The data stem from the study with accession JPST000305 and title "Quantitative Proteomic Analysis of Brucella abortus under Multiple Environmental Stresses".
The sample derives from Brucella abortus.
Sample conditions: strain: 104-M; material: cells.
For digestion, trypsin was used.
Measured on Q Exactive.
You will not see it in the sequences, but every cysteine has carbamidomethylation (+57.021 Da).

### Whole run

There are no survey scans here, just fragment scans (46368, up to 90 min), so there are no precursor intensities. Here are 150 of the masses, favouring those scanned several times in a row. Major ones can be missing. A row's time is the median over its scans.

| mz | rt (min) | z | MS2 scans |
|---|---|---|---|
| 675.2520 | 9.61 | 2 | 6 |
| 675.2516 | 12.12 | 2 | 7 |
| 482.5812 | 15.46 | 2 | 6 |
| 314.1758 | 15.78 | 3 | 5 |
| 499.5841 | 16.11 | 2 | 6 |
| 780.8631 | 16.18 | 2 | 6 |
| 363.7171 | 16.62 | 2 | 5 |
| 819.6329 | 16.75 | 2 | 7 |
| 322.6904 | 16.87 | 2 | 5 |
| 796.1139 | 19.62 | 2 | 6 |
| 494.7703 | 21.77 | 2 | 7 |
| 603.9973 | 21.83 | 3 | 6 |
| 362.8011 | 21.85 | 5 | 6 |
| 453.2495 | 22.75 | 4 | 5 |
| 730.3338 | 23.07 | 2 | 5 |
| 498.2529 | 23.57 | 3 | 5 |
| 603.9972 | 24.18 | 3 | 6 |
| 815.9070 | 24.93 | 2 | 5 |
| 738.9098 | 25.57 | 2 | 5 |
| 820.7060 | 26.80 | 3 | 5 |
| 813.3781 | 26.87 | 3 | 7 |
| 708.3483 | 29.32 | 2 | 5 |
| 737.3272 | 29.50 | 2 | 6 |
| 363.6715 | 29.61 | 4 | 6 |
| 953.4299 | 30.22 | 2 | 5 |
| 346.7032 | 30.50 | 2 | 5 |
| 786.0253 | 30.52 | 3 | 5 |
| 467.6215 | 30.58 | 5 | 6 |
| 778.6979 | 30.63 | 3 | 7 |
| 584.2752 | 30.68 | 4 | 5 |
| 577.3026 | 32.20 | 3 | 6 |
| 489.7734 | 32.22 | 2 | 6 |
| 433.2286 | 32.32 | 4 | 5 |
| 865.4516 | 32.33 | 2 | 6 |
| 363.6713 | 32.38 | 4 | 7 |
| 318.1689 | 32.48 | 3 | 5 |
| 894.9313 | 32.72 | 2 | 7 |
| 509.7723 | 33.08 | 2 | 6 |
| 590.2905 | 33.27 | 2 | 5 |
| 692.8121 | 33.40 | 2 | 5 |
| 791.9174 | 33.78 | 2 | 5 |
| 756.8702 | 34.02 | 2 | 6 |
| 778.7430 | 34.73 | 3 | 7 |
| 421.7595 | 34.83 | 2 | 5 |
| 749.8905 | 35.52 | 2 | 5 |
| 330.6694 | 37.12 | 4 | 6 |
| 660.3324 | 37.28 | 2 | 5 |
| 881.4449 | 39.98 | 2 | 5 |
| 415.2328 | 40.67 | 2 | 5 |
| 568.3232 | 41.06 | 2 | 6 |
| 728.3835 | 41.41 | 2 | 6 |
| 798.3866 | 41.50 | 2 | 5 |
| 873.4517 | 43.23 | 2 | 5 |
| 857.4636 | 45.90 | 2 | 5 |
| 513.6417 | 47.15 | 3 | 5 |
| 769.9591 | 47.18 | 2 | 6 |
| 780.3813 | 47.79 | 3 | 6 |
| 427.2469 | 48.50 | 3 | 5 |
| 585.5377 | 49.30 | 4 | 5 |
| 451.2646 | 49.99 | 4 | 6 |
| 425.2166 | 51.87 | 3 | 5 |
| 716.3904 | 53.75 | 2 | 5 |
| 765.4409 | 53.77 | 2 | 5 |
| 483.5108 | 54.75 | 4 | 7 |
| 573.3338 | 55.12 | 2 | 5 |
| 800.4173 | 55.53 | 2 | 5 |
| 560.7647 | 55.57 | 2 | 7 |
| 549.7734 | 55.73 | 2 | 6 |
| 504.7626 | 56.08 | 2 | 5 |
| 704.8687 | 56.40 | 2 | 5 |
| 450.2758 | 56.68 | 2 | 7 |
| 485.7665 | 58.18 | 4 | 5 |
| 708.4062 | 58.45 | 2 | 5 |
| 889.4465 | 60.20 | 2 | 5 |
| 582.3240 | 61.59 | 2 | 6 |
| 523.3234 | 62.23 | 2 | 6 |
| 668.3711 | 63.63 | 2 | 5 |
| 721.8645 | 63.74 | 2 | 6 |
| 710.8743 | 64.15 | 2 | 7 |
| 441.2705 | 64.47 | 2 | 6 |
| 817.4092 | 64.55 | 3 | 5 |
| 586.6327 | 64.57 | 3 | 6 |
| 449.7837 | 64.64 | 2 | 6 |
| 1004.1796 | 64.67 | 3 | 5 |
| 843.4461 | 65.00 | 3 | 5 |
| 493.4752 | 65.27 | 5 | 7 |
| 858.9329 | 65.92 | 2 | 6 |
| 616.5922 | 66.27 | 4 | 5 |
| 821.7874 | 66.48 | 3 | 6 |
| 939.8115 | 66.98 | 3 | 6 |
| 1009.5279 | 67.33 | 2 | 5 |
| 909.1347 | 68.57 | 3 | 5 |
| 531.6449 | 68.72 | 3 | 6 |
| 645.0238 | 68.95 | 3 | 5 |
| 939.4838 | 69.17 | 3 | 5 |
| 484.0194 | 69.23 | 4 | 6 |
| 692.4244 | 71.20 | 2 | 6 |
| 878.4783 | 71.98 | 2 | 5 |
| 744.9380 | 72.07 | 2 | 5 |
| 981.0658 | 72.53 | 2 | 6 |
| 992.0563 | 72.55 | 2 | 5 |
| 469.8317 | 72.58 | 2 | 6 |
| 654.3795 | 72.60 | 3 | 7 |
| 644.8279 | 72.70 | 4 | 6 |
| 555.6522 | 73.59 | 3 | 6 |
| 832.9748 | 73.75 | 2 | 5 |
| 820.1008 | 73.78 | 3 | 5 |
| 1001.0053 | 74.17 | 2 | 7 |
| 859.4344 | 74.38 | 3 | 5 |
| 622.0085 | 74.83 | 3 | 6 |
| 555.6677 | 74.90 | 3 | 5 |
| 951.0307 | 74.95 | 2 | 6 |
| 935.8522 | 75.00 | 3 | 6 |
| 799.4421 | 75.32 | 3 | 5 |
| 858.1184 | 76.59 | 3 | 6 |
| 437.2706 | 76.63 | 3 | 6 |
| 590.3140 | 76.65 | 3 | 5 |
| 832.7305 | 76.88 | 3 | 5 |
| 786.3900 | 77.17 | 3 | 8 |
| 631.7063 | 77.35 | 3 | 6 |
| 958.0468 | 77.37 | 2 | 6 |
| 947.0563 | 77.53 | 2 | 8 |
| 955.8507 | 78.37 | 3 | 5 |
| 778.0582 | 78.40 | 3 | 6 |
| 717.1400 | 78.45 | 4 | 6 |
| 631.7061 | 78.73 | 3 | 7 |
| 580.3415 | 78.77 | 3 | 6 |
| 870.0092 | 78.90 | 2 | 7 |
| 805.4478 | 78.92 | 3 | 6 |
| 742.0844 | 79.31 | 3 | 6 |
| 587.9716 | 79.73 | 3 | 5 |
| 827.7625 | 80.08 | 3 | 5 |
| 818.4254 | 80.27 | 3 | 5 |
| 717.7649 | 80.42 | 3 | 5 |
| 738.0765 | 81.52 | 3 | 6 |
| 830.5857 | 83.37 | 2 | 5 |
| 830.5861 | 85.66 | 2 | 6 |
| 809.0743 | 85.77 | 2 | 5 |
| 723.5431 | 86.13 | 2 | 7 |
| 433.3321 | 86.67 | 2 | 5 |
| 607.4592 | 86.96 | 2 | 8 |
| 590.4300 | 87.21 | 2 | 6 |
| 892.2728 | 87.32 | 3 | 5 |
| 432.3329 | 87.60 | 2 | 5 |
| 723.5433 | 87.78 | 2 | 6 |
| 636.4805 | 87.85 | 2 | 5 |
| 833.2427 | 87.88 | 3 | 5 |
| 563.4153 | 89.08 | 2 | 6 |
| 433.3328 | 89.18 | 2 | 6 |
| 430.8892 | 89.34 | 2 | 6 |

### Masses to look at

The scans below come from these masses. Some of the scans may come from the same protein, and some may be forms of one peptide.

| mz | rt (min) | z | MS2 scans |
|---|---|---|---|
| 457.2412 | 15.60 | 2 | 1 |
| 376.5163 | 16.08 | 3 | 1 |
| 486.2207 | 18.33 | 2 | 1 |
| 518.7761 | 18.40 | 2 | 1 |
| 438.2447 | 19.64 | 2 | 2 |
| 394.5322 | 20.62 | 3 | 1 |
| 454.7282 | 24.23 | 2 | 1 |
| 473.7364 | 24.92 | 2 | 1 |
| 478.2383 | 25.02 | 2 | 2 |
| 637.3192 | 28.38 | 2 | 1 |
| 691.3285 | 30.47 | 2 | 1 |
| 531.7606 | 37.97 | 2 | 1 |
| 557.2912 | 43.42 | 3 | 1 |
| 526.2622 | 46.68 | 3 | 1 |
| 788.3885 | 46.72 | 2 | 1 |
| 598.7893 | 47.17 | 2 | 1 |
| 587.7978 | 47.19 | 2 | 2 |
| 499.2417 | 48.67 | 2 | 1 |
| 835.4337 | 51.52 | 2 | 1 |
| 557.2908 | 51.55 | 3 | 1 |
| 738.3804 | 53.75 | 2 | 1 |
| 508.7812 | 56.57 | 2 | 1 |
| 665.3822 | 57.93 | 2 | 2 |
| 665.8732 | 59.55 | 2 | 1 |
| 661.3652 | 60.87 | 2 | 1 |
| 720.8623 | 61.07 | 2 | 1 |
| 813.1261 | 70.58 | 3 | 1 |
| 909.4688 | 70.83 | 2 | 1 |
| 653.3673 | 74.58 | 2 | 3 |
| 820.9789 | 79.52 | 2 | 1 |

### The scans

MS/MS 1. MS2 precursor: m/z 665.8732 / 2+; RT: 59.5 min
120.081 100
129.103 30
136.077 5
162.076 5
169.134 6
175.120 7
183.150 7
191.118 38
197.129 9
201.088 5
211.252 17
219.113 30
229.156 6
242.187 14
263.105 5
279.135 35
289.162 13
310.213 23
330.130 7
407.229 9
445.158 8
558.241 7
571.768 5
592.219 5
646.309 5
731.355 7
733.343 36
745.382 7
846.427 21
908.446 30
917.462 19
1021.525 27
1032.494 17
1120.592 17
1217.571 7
Ranking:
#1 LPVIYVIEN[Deamidated]NR (probable)
What each peak is: 136.08 [imm Y] | 175.12 [y1] | 183.15 [a2] | 289.16 [y2] | 310.21 [b3] | 646.31 [y5] | 745.38 [y6] | 908.45 [y7] | 1021.53 [y8] | 1120.59 [y9]

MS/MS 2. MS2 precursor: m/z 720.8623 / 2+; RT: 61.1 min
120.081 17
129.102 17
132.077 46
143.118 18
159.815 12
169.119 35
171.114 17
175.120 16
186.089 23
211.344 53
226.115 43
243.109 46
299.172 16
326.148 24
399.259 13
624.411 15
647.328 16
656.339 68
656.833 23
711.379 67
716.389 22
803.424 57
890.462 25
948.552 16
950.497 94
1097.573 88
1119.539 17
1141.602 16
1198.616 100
Ranking:
#1 NQTFFSALEVER (secure)
What each peak is: 120.08 [imm F] | 175.12 [y1] | 243.11 [b2] | 326.15 [b3-18] | 716.39 [y6] | 803.42 [y7] | 950.50 [y8] | 1097.57 [y9] | 1119.54 [b10-18] | 1198.62 [y10]

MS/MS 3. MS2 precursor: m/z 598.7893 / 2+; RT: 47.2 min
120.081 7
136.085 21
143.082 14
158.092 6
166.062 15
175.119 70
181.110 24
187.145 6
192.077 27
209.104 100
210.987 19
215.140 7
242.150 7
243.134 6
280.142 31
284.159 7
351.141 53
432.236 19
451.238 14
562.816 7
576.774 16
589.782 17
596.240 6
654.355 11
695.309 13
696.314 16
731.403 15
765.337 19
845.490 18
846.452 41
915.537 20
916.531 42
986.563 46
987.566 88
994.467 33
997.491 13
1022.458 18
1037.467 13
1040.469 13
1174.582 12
Ranking:
#1 AAADLATEWAR with a sodium ion in place of a proton (+21.982 Da); the site is not settled (outside chance)
What each peak is: 143.08 [b2] | 158.09 [y1-17] | 175.12 [y1] | 432.24 [y3] | 589.78 [precursor-18^2+] | 765.34 [b8] | 846.45 [y7] | 994.47 [a10] | 1022.46 [b10] | 1037.47 [y9-17]

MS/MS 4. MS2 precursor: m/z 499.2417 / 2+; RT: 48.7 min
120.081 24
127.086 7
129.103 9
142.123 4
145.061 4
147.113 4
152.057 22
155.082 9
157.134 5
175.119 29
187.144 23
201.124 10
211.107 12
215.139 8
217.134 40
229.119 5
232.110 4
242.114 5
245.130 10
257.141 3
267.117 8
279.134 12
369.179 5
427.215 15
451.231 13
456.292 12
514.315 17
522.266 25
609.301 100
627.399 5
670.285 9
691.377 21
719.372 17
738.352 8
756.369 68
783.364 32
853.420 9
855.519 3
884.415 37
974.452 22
Ranking:
#1 SGPFSAFER (secure)
What each peak is: 120.08 [imm F] | 127.09 [int. GP-28] | 145.06 [b2] | 155.08 [int. GP] | 175.12 [y1] | 217.13 [int. PF-28] | 242.11 [b3] | 245.13 [int. PF] | 427.22 [y7^2+] | 451.23 [y3] | 522.27 [y4] | 609.30 [y5] | 738.35 [y6-18] | 756.37 [y6] | 853.42 [y7]

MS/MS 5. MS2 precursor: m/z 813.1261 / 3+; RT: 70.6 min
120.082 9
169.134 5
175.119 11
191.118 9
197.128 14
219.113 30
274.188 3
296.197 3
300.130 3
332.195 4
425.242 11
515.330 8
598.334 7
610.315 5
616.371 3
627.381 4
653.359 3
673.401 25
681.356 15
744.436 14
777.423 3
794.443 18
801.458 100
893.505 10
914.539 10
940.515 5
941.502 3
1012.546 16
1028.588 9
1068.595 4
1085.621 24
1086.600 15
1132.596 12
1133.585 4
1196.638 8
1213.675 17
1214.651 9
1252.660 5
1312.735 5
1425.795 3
Ranking:
#1 FAIPVVEGQALVQGNIGAGTGALVR (secure)
What each peak is: 120.08 [imm F] | 169.13 [int. PV-28] | 175.12 [y1] | 191.12 [a2] | 197.13 [int. PV] | 219.11 [b2] | 274.19 [y2] | 296.20 [int. PVV] | 300.13 [int. QGN] | 332.20 [b3] | 425.24 [int. PVVE] | 515.33 [y5] | 598.33 [y13-18^2+] | 616.37 [y6] | 627.38 [b6] | 673.40 [y7] | 744.44 [y8] | 801.46 [y9] | 914.54 [y10] | 941.50 [b9] | 1012.55 [b10] | 1028.59 [y11] | 1068.60 [y12-17] | 1085.62 [y12] | 1196.64 [y13-17] | 1213.68 [y13] | 1312.74 [y14]

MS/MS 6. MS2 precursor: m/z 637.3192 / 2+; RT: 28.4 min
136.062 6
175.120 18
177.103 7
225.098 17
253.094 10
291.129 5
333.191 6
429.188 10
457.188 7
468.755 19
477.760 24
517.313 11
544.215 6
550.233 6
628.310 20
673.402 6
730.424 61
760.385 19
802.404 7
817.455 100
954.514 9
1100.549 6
Ranking:
#1 GFDHSGGVAIGTR (secure)
What each peak is: 175.12 [y1] | 177.10 [a2] | 225.10 [int. HS] | 253.09 [int. DH] | 333.19 [y3] | 429.19 [a4] | 457.19 [b4] | 468.76 [y10-18^2+] | 477.76 [y10^2+] | 517.31 [y5] | 544.22 [b5] | 628.31 [precursor-18^2+] | 673.40 [y7] | 730.42 [y8] | 817.46 [y9] | 954.51 [y10]

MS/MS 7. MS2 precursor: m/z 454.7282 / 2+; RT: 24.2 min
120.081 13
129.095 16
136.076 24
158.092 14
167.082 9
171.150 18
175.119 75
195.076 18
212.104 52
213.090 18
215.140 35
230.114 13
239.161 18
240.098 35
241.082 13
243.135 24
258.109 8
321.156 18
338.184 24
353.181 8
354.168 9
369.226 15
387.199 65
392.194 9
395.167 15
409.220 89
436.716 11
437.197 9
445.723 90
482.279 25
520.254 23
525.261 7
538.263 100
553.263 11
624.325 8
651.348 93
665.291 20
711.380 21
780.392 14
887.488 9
Ranking:
#1 QELEAYR (secure)
What each peak is: 136.08 [imm Y] | 158.09 [y1-17] | 175.12 [y1] | 215.14 [int. EL-28] | 230.11 [a2] | 240.10 [b2-18] | 241.08 [b2-17] | 243.14 [int. EL] | 258.11 [b2] | 321.16 [y2-17] | 338.18 [y2] | 353.18 [b3-18] | 354.17 [b3-17] | 392.19 [y3-17] | 409.22 [y3] | 445.72 [precursor-18^2+] | 520.25 [y4-18] | 538.26 [y4] | 553.26 [b5-18] | 651.35 [y5] | 780.39 [y6]

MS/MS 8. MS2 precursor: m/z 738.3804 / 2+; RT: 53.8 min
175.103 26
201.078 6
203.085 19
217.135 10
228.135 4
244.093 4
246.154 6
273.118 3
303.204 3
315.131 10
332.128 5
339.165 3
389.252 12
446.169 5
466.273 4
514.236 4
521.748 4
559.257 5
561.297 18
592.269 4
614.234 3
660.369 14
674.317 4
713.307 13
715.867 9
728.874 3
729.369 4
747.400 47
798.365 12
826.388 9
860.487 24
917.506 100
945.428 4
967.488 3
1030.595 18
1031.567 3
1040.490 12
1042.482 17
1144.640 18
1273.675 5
Ranking:
#1 MAENLGLSVGDTLR (secure)
What each peak is: 203.09 [b2] | 228.14 [int. NL] | 244.09 [int. EN] | 315.13 [int. AEN] | 332.13 [b3] | 389.25 [y3] | 446.17 [b4] | 559.26 [b5] | 561.30 [y5] | 660.37 [y6] | 729.37 [b7] | 747.40 [y7] | 860.49 [y8] | 917.51 [y9] | 1030.60 [y10] | 1144.64 [y11] | 1273.68 [y12]

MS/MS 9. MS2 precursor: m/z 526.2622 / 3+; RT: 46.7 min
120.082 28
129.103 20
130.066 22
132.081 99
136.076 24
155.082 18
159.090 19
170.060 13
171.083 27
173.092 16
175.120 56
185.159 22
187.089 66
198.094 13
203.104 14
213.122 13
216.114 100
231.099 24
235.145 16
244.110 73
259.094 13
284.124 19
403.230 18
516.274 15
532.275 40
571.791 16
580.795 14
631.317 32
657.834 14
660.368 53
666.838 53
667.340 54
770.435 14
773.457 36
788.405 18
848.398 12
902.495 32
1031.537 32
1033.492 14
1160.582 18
Ranking:
#1 GWATEEELKEIDR picked at isotope +1 (secure)
What each peak is: 155.08 [int. AT-18] | 159.09 [imm W] | 173.09 [int. AT] | 175.12 [y1] | 203.10 [int. TE-28] | 216.11 [a2] | 231.10 [int. TE] | 244.11 [b2] | 259.09 [int. EE] | 403.23 [y3] | 516.27 [y8^2+] | 532.28 [y4] | 571.79 [y9-18^2+] | 580.80 [y9^2+] | 631.32 [y10^2+] | 657.83 [y11-18^2+] | 660.37 [y5] | 666.84 [y11^2+] | 667.34 [y11^2+ iso1] | 773.46 [y6] | 902.50 [y7] | 1031.54 [y8] | 1160.58 [y9]

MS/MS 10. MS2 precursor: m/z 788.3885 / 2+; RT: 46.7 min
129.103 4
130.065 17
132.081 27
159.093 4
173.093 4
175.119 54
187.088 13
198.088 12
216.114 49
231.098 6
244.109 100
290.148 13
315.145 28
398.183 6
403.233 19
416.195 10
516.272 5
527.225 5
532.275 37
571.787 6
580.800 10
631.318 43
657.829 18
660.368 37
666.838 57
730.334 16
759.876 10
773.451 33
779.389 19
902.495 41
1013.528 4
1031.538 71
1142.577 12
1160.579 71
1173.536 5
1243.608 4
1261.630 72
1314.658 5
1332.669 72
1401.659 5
Ranking:
#1 GWATEEELKEIDR (secure)
What each peak is: 159.09 [imm W] | 173.09 [int. AT] | 175.12 [y1] | 216.11 [a2] | 231.10 [int. TE] | 244.11 [b2] | 290.15 [y2] | 315.15 [b3] | 398.18 [b4-18] | 403.23 [y3] | 416.20 [b4] | 516.27 [y8^2+] | 527.23 [b5-18] | 532.28 [y4] | 571.79 [y9-18^2+] | 580.80 [y9^2+] | 631.32 [y10^2+] | 657.83 [y11-18^2+] | 660.37 [y5] | 666.84 [y11^2+] | 759.88 [y12^2+] | 773.45 [y6] | 779.39 [precursor-18^2+] | 902.50 [y7] | 1013.53 [y8-18] | 1031.54 [y8] | 1142.58 [y9-18] | 1160.58 [y9] | 1173.54 [b10] | 1243.61 [y10-18] | 1261.63 [y10] | 1314.66 [y11-18] | 1332.67 [y11] | 1401.66 [b12]

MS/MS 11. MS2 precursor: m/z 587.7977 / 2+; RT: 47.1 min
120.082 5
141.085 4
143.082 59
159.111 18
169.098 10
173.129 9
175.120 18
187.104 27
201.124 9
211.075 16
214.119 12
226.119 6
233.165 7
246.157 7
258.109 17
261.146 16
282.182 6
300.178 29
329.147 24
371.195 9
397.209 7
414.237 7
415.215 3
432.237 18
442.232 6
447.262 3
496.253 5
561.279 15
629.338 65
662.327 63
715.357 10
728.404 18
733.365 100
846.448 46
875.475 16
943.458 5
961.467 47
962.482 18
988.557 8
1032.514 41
Ranking:
#1 AAADLATEWAR (secure)
What each peak is: 143.08 [b2] | 175.12 [y1] | 214.12 [b3] | 246.16 [y2] | 258.11 [int. AAD] | 329.15 [b4] | 371.20 [int. AADL] | 414.24 [a5] | 415.22 [y3-17] | 432.24 [y3] | 442.23 [b5] | 561.28 [y4] | 662.33 [y5] | 715.36 [y6-18] | 733.37 [y6] | 846.45 [y7] | 943.46 [y8-18] | 1032.51 [y9]
Probably co-isolated: SVLFVPAANTR, charge 2, m/z 587.83; its peaks: 447.26 [b4] | 629.34 [y6] | 728.40 [y7] | 875.48 [y8] | 988.56 [y9]

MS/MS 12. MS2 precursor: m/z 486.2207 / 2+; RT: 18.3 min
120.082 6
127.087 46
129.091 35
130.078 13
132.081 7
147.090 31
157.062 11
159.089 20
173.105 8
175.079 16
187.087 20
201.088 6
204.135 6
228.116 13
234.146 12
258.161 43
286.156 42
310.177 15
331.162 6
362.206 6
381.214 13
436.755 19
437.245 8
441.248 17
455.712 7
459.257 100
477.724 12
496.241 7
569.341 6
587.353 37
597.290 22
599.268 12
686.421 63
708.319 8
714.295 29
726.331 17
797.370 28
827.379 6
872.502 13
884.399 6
Ranking:
#1 SSAETDFSK (secure)
What each peak is: 120.08 [imm F] | 157.06 [b2-18] | 234.15 [y2] | 381.21 [y3] | 496.24 [y4] | 597.29 [y5] | 708.32 [y6-18] | 726.33 [y6] | 797.37 [y7] | 884.40 [y8]
Probably co-isolated: VWVKPGTGK, charge 2, m/z 486.29; its peaks: 204.14 [y2] | 286.16 [b2] | 362.21 [y4] | 459.26 [y5] | 587.35 [y6] | 686.42 [y7] | 872.50 [y8]

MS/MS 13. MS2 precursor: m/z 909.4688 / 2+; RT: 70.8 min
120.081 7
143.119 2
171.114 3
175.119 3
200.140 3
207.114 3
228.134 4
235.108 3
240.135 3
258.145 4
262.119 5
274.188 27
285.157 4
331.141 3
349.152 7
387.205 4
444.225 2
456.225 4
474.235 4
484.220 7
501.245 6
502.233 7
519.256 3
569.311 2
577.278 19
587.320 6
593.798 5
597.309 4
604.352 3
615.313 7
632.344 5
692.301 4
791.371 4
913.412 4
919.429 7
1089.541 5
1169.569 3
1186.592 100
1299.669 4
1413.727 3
Ranking:
#1 GLSFNIPGIQVDGMDVR (secure)
What each peak is: 120.08 [imm F] | 143.12 [a2] | 171.11 [b2] | 175.12 [y1] | 200.14 [int. NI-28] | 207.11 [int. SF-28] | 228.13 [int. NI] | 235.11 [int. SF] | 240.14 [b3-18] | 258.15 [b3] | 262.12 [int. FN] | 274.19 [y2] | 331.14 [int. SFN-18] | 349.15 [int. SFN] | 387.21 [b4-18] | 501.25 [b5-18] | 502.23 [b5-17] | 519.26 [b5] | 577.28 [y5] | 593.80 [y11^2+] | 615.31 [b6-17] | 632.34 [b6] | 692.30 [y6] | 791.37 [y7] | 919.43 [y8] | 1089.54 [y10] | 1169.57 [y11-17] | 1186.59 [y11] | 1299.67 [y12] | 1413.73 [y13]

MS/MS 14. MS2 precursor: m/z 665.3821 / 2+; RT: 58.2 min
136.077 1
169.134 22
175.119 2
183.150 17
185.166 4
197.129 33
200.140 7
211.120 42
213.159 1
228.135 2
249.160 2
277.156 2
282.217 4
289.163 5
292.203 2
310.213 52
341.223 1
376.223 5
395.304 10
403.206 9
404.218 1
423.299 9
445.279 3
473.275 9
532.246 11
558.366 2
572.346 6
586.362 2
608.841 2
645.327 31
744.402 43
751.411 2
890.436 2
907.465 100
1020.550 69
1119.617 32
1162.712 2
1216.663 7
Relative to scan 1, this peptide measures about 0.98 Da lighter. Recurring here: that scan's b3, y1 and y2. Moved by the same mass: scan 1's y5 to 645.33, y6 to 744.40, y7 to 907.47, y8 to 1020.55, y9 to 1119.62.
Ranking:
#1 LPVIYVIENNR (secure)
What each peak is: 136.08 [imm Y] | 169.13 [int. PV-28] | 175.12 [y1] | 183.15 [a2] | 185.17 [int. VI-28] | 197.13 [int. PV] | 213.16 [int. VI] | 249.16 [int. IY-28] | 277.16 [int. IY] | 282.22 [a3] | 289.16 [y2] | 292.20 [b3-18] | 310.21 [b3] | 376.22 [int. VIY] | 395.30 [a4] | 403.21 [y3] | 423.30 [b4] | 473.28 [int. PVIY] | 532.25 [y4] | 558.37 [a5] | 572.35 [int. PVIYV] | 586.36 [b5] | 608.84 [y10^2+] | 645.33 [y5] | 744.40 [y6] | 890.44 [y7-17] | 907.47 [y7] | 1020.55 [y8] | 1119.62 [y9] | 1216.66 [y10]

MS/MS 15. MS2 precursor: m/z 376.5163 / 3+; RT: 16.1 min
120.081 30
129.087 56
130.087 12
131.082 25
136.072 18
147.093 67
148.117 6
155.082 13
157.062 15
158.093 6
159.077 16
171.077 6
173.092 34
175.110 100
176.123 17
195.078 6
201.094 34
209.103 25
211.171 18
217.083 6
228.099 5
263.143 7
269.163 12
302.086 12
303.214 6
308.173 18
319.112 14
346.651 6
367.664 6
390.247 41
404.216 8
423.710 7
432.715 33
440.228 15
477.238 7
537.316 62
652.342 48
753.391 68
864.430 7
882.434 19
Against scan 12, the neutral mass is about 156.10 Da heavier. Moved by the same mass: that scan's y2 to 390.25 (y3 here), y3 to 537.32 (y4 here), y4 to 652.34 (y5 here), y5 to 753.39 (y6 here), y6 to 882.43 (y7 here).
Ranking:
#1 SSAETDFSKR (secure)
What each peak is: 120.08 [imm F] | 157.06 [b2-18] | 158.09 [y1-17] | 228.10 [b3-18] | 269.16 [y4^2+] | 303.21 [y2] | 390.25 [y3] | 432.72 [y7-18^2+] | 477.24 [y8^2+] | 537.32 [y4] | 652.34 [y5] | 753.39 [y6] | 864.43 [y7-18] | 882.43 [y7]

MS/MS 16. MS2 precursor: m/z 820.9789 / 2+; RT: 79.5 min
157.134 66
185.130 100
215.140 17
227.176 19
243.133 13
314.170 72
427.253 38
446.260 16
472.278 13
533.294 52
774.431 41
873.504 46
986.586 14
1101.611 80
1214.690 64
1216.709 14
Ranking:
#1 ALELLDLVQLSGLEK (secure)
What each peak is: 157.13 [a2] | 185.13 [b2] | 215.14 [int. LE-28] | 227.18 [int. LL] | 243.13 [int. LE] | 314.17 [b3] | 427.25 [b4] | 446.26 [y4] | 533.29 [y5] | 774.43 [y7] | 873.50 [y8] | 986.59 [y9] | 1101.61 [y10] | 1214.69 [y11]

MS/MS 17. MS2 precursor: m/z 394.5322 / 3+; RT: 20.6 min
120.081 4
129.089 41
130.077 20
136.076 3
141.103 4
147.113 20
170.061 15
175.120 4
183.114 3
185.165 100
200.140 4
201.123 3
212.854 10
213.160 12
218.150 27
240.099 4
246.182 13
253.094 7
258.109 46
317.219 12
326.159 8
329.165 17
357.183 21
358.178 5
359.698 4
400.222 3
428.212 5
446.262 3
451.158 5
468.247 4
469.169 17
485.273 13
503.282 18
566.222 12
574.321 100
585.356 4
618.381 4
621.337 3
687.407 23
Ranking:
#1 SEHDPIEQVK (secure)
What each peak is: 147.11 [y1] | 246.18 [y2] | 451.16 [b4-18] | 469.17 [b4] | 485.27 [y4-18] | 503.28 [y4] | 566.22 [b5]
Probably co-isolated: VIGAEVAK, charge 2, m/z 393.74; its peaks: 213.16 [b2] | 218.15 [y2] | 317.22 [y3] | 446.26 [y4] | 574.32 [y6] | 687.41 [y7]

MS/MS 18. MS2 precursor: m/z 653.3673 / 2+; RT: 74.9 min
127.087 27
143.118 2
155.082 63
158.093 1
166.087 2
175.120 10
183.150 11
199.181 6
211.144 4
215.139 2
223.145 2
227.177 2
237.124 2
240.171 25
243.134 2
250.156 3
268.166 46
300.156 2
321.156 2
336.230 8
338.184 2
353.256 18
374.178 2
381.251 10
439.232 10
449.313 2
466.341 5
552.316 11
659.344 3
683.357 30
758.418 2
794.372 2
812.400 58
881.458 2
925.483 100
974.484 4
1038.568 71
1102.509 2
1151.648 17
Ranking:
#1 GPIILEMLTYR (secure)
What each peak is: 127.09 [a2] | 155.08 [b2] | 158.09 [y1-17] | 175.12 [y1] | 183.15 [int. PI-28] | 199.18 [int. II-28] | 211.14 [int. PI] | 215.14 [int. LT] | 227.18 [int. II] | 240.17 [a3] | 243.13 [int. LE] | 250.16 [b3-18] | 268.17 [b3] | 321.16 [y2-17] | 338.18 [y2] | 353.26 [a4] | 374.18 [int. LEM] | 381.25 [b4] | 439.23 [y3] | 552.32 [y4] | 683.36 [y5] | 812.40 [y6] | 925.48 [y7] | 1038.57 [y8] | 1151.65 [y9]

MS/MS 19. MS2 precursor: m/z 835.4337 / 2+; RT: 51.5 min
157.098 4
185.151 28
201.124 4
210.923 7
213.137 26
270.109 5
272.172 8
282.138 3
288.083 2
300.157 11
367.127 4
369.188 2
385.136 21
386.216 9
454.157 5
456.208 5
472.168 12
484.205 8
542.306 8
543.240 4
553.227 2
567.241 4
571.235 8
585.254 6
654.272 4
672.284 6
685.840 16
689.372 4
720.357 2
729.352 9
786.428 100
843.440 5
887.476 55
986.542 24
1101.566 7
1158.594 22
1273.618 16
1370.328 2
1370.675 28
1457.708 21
Ranking:
#1 VISPDGDVTPFGVNPR (secure)
What each peak is: 157.10 [int. GV] | 201.12 [int. IS] | 270.11 [int. PDG] | 272.17 [y2] | 288.08 [int. DGD] | 369.19 [y3-17] | 385.14 [int. PDGD] | 386.22 [y3] | 484.21 [int. PDGDV] | 542.31 [y5] | 585.25 [int. PDGDVT] | 685.84 [y13^2+] | 689.37 [y6] | 720.36 [y14-18^2+] | 729.35 [y14^2+] | 786.43 [y7] | 887.48 [y8] | 986.54 [y9] | 1101.57 [y10] | 1158.59 [y11] | 1273.62 [y12] | 1370.68 [y13] | 1457.71 [y14]

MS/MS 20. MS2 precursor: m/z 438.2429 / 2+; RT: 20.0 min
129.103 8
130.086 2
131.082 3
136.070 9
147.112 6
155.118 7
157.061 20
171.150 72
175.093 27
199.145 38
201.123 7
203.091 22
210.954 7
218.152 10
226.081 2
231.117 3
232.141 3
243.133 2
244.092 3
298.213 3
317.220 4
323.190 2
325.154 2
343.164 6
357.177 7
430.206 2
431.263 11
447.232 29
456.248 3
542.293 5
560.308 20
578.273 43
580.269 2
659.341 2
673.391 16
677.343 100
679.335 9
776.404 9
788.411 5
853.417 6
Ranking:
#1 VVVMSQGR (secure)
What each peak is: 171.15 [a2] | 199.15 [b2] | 231.12 [int. VM] | 232.14 [y2] | 298.21 [b3] | 430.21 [y4-17] | 447.23 [y4] | 578.27 [y5] | 677.34 [y6] | 776.40 [y7]
Probably co-isolated: SDIENVAK, charge 2, m/z 438.23; its peaks: 147.11 [y1] | 218.15 [y2] | 317.22 [y3] | 431.26 [y4] | 560.31 [y5] | 673.39 [y6]

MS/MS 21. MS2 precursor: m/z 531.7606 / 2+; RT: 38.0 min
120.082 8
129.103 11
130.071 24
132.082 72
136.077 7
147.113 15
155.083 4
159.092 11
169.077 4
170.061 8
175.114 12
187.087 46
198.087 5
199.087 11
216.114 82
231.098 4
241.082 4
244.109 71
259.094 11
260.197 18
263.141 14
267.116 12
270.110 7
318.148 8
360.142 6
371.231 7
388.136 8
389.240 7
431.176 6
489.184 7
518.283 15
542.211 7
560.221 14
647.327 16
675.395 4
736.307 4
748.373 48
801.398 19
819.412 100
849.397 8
Relative to scan 10, the neutral mass is about 513.26 Da lighter. The peaks in common include that scan's b2. Moved by the same mass: scan 10's y5 to 147.11 (y1 here), y6 to 260.20 (y2 here), y7 to 389.24 (y3 here), y8 to 518.28 (y4 here), y9 to 647.33 (y5 here).
Ranking:
#1 GWATEEELK (secure)
What each peak is: 129.10 [y1-18] | 147.11 [y1] | 159.09 [imm W] | 216.11 [a2] | 231.10 [int. TE] | 241.08 [int. EE-18] | 244.11 [b2] | 259.09 [int. EE] | 260.20 [y2] | 360.14 [int. TEE] | 371.23 [y3-18] | 388.14 [int. EEE] | 389.24 [y3] | 431.18 [int. ATEE] | 489.18 [int. TEEE] | 518.28 [y4] | 647.33 [y5] | 748.37 [y6] | 801.40 [y7-18] | 819.41 [y7]

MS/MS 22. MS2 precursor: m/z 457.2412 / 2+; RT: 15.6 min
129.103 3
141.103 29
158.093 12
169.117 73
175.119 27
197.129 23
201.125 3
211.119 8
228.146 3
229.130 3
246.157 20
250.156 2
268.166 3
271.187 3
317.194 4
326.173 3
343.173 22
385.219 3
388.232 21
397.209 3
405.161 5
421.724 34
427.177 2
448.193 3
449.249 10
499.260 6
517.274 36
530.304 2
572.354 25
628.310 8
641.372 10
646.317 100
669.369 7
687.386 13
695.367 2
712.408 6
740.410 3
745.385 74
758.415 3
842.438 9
Ranking:
#1 APVEEAAAR (secure)
What each peak is: 141.10 [a2] | 158.09 [y1-17] | 175.12 [y1] | 197.13 [int. PV] | 228.15 [y2-18] | 229.13 [y2-17] | 246.16 [y2] | 250.16 [b3-18] | 268.17 [b3] | 317.19 [y3] | 326.17 [int. PVE] | 388.23 [y4] | 397.21 [b4] | 421.72 [y8^2+] | 499.26 [y5-18] | 517.27 [y5] | 628.31 [y6-18] | 646.32 [y6] | 745.39 [y7] | 842.44 [y8]
Probably co-isolated: RIDNQLR, charge 2, m/z 457.76; its peaks: 385.22 [b3] | 530.30 [y4] | 740.41 [b6] | 758.42 [y6]

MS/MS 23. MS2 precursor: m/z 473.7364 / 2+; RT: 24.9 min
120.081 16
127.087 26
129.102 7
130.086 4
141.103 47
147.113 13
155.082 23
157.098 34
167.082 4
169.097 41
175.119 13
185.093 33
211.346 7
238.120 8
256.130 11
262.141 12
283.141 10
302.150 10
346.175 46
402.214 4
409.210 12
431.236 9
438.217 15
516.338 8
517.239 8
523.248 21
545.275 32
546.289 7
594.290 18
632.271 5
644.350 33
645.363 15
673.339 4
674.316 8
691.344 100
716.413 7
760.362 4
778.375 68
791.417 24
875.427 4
Ranking:
#1 APSPANFDK (secure)
What each peak is: 120.08 [imm F] | 129.10 [y1-18] | 130.09 [y1-17] | 141.10 [a2] | 147.11 [y1] | 157.10 [int. PS-28] | 167.08 [int. PS-18] | 169.10 [b2] | 185.09 [int. PS] | 238.12 [b3-18] | 256.13 [b3] | 262.14 [y2] | 283.14 [int. PAN] | 346.18 [y6^2+] | 409.21 [y3] | 438.22 [y8^2+] | 523.25 [y4] | 594.29 [y5] | 674.32 [y6-17] | 691.34 [y6] | 760.36 [y7-18] | 778.38 [y7] | 875.43 [y8]

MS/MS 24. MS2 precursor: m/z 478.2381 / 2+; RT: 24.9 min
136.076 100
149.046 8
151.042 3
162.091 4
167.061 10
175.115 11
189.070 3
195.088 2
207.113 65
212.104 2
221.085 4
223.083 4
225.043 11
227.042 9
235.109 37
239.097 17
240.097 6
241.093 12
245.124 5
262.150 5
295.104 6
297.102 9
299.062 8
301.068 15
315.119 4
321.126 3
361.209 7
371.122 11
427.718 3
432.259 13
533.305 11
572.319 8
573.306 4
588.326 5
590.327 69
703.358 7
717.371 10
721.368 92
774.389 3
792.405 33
Ranking:
#1 YAMGTAVSR (secure)
What each peak is: 136.08 [imm Y] | 189.07 [int. MG] | 207.11 [a2] | 235.11 [b2] | 245.12 [y2-17] | 262.15 [y2] | 432.26 [y4] | 533.31 [y5] | 572.32 [y6-18] | 573.31 [y6-17] | 590.33 [y6] | 703.36 [y7-18] | 721.37 [y7] | 774.39 [y8-18] | 792.41 [y8]

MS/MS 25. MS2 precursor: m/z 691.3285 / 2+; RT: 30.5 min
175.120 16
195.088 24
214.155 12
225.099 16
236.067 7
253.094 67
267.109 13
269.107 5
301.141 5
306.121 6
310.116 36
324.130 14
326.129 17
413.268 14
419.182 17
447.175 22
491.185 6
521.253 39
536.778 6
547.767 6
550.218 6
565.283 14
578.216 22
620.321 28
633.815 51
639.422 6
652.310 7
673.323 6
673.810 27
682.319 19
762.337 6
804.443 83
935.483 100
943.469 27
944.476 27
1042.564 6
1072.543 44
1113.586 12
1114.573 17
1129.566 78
Ranking:
#1 DHGHMLAVGMSAR (secure)
What each peak is: 175.12 [y1] | 195.09 [int. HG] | 225.10 [a2] | 253.09 [b2] | 269.11 [int. HM] | 310.12 [b3] | 326.13 [int. GHM] | 419.18 [a4] | 447.18 [b4] | 521.25 [y5] | 536.78 [y10^2+] | 550.22 [a5] | 565.28 [y11^2+] | 578.22 [b5] | 620.32 [y6] | 633.82 [y12^2+] | 682.32 [precursor-18^2+] | 762.34 [b7] | 804.44 [y8] | 935.48 [y9] | 1072.54 [y10] | 1129.57 [y11]

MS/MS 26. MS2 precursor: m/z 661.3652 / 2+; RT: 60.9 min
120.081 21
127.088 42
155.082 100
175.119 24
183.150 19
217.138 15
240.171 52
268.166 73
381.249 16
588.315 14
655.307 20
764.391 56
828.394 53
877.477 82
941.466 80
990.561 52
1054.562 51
Against scan 18, this peptide measures about 16.00 Da heavier. Recurring here: that scan's b2, b3, b4 and y1. Shifted by that mass: that scan's y6 to 828.39, y8 to 1054.56.
Ranking:
#1 GPIILEM[Oxidation]LTYR (secure)
What each peak is: 127.09 [a2] | 155.08 [b2] | 175.12 [y1] | 240.17 [a3] | 268.17 [b3] | 381.25 [b4] | 764.39 [y6-64] | 828.39 [y6] | 877.48 [y7-64] | 990.56 [y8-64] | 1054.56 [y8]

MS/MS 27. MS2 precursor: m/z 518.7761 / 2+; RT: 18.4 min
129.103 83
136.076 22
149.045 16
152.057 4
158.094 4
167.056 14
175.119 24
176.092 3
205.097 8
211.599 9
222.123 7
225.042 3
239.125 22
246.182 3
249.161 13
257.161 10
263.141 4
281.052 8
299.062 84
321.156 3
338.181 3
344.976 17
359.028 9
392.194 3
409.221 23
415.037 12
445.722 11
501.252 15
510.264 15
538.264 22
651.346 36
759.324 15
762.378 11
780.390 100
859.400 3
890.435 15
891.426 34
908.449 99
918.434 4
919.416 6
Against scan 7, this peptide measures about 128.10 Da heavier. Shared peaks include scan 7's y1, y2, y3, y4, y5 and y6.
Ranking:
#1 KQELEAYR (secure)
What each peak is: 136.08 [imm Y] | 158.09 [y1-17] | 175.12 [y1] | 257.16 [b2] | 321.16 [y2-17] | 338.18 [y2] | 392.19 [y3-17] | 409.22 [y3] | 445.72 [y7-18^2+] | 510.26 [precursor-17^2+] | 538.26 [y4] | 651.35 [y5] | 762.38 [y6-18] | 780.39 [y6] | 890.44 [y7-18] | 891.43 [y7-17] | 908.45 [y7]

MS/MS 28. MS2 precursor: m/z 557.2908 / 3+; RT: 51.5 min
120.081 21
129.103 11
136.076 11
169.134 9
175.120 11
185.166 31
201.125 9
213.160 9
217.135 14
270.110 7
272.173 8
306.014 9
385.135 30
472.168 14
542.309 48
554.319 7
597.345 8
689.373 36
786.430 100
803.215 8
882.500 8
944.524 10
The same neutral mass as scan 19, at another charge and at about the same time. Shared peaks include scan 19's y2, y5, y6 and y7.
Ranking:
#1 VISPDGDVTPFGVNPR (probable)
What each peak is: 120.08 [imm F] | 175.12 [y1] | 185.17 [a2] | 201.13 [int. IS] | 213.16 [b2] | 270.11 [int. PDG] | 272.17 [y2] | 385.14 [int. PDGD] | 542.31 [y5] | 689.37 [y6] | 786.43 [y7]

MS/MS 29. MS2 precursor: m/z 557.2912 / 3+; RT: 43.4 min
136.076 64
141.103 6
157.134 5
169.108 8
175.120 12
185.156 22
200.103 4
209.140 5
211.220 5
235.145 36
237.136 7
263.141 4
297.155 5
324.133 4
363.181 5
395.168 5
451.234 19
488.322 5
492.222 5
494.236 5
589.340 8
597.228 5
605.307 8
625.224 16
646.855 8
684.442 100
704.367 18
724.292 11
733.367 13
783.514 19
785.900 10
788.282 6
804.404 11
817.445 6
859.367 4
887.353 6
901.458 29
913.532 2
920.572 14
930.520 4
Ranking:
#1 VISPDGDVTPFGVNPR (uncertain)
What each peak is: 175.12 [y1] | 263.14 [y5-17^2+] | 785.90 [y15^2+]

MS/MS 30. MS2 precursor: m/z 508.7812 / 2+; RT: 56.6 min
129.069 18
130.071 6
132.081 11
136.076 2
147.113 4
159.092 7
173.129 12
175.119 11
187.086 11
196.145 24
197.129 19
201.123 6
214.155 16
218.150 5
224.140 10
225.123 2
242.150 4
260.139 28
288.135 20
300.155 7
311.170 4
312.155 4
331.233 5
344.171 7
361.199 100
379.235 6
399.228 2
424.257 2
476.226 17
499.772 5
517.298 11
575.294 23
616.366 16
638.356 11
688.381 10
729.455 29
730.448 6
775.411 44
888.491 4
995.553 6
Ranking:
#1 QLSLVDWR (secure)
What each peak is: 159.09 [imm W] | 173.13 [int. LS-28] | 175.12 [y1] | 201.12 [int. LS] | 214.16 [a2] | 224.14 [b2-18] | 225.12 [b2-17] | 242.15 [b2] | 311.17 [b3-18] | 312.16 [b3-17] | 344.17 [y2-17] | 361.20 [y2] | 424.26 [b4-18] | 476.23 [y3] | 499.77 [precursor-18^2+] | 575.29 [y4] | 638.36 [b6-18] | 688.38 [y5] | 775.41 [y6] | 888.49 [y7]
Probably co-isolated: TWLVGELAK, charge 2, m/z 508.79; its peaks: 147.11 [y1] | 218.15 [y2] | 288.14 [b2] | 331.23 [y3] | 517.30 [y5] | 616.37 [y6] | 729.46 [y7]

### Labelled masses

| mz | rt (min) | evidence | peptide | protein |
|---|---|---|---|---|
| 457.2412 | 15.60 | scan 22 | APVEEAAAR | ABC transporter, permease protein (Q57DT0) |
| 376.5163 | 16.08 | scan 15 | SSAETDFSKR | pdhA |
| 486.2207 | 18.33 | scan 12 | SSAETDFSK | pdhA |
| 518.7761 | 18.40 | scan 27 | KQELEAYR | pdhA |
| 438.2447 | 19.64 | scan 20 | VVVMSQGR | Hypothetical sulfate ABC transporter, ATP-binding protein (Q57FR1) |
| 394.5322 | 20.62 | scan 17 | SEHDPIEQVK | pdhA |
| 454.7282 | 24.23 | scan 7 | QELEAYR | pdhA |
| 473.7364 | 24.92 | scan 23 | APSPANFDK | pdhA |
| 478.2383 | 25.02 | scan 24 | YAMGTAVSR | pdhA |
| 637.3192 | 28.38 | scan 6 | GFDHSGGVAIGTR | ABC transporter, permease protein (Q57DT0) |
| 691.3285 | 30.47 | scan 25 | DHGHMLAVGMSAR | pdhA |
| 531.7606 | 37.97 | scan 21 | GWATEEELK | pdhA |
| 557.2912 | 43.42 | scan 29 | VISPDGDVTPFGVNPR (uncertain) | ABC transporter, permease protein (Q57DT0), if the peptide is right |
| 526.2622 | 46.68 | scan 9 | GWATEEELKEIDR picked at isotope +1 | pdhA |
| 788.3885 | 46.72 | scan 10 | GWATEEELKEIDR | pdhA |
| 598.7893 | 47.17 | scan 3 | AAADLATEWAR with a sodium ion in place of a proton (+21.982 Da); the site is not settled (only a guess) | pdhA, if the peptide is right |
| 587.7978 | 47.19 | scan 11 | AAADLATEWAR | pdhA |
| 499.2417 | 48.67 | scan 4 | SGPFSAFER | ABC transporter, permease protein (Q57DT0) |
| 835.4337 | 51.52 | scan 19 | VISPDGDVTPFGVNPR | ABC transporter, permease protein (Q57DT0) |
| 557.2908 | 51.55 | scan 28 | VISPDGDVTPFGVNPR | ABC transporter, permease protein (Q57DT0) |
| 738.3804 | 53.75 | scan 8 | MAENLGLSVGDTLR | ABC transporter, permease protein (Q57DT0) |
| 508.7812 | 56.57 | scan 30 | QLSLVDWR | ABC transporter, permease protein (Q57DT0) |
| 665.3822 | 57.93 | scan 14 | LPVIYVIENNR | pdhA |
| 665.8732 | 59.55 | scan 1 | LPVIYVIEN[Deamidated]NR | pdhA |
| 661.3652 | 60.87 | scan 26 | GPIILEM[Oxidation]LTYR | pdhA |
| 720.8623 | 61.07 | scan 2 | NQTFFSALEVER | ABC transporter, permease protein (Q57DT0) |
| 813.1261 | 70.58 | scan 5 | FAIPVVEGQALVQGNIGAGTGALVR | ABC transporter, permease protein (Q57DT0) |
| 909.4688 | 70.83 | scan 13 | GLSFNIPGIQVDGMDVR | pdhA |
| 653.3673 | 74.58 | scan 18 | GPIILEMLTYR | pdhA |
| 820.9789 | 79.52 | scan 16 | ALELLDLVQLSGLEK | Hypothetical sulfate ABC transporter, ATP-binding protein (Q57FR1) |

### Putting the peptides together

- Scans 1, 7, 9, 10, 11, 12, 13, 14, 15, 17, 18, 21, 23, 24, 25, 26 and 27: 14 peptides of Pyruvate dehydrogenase E1 component subunit alpha (pdhA, Q57D10). These scans cover residues 23-39, 93-105, 191-237, 241-251, 255-265, 288-297 and 304-316 of its 346 residues. Scan 3 may belong here too.
- Scans 2, 4, 5, 6, 8, 19, 22, 28 and 30: 8 peptides of ABC transporter, permease protein (BruAb1_0837, Q57DT0). These scans cover residues 6-14, 100-124, 148-190, 247-263 and 266-277 of its 422 residues. Scan 29 may belong here too.
- Scans 16 and 20: 2 peptides of Hypothetical sulfate ABC transporter, ATP-binding protein (BruAb1_0107, Q57FR1). These scans cover residues 117-131 and 207-214 of its 359 residues.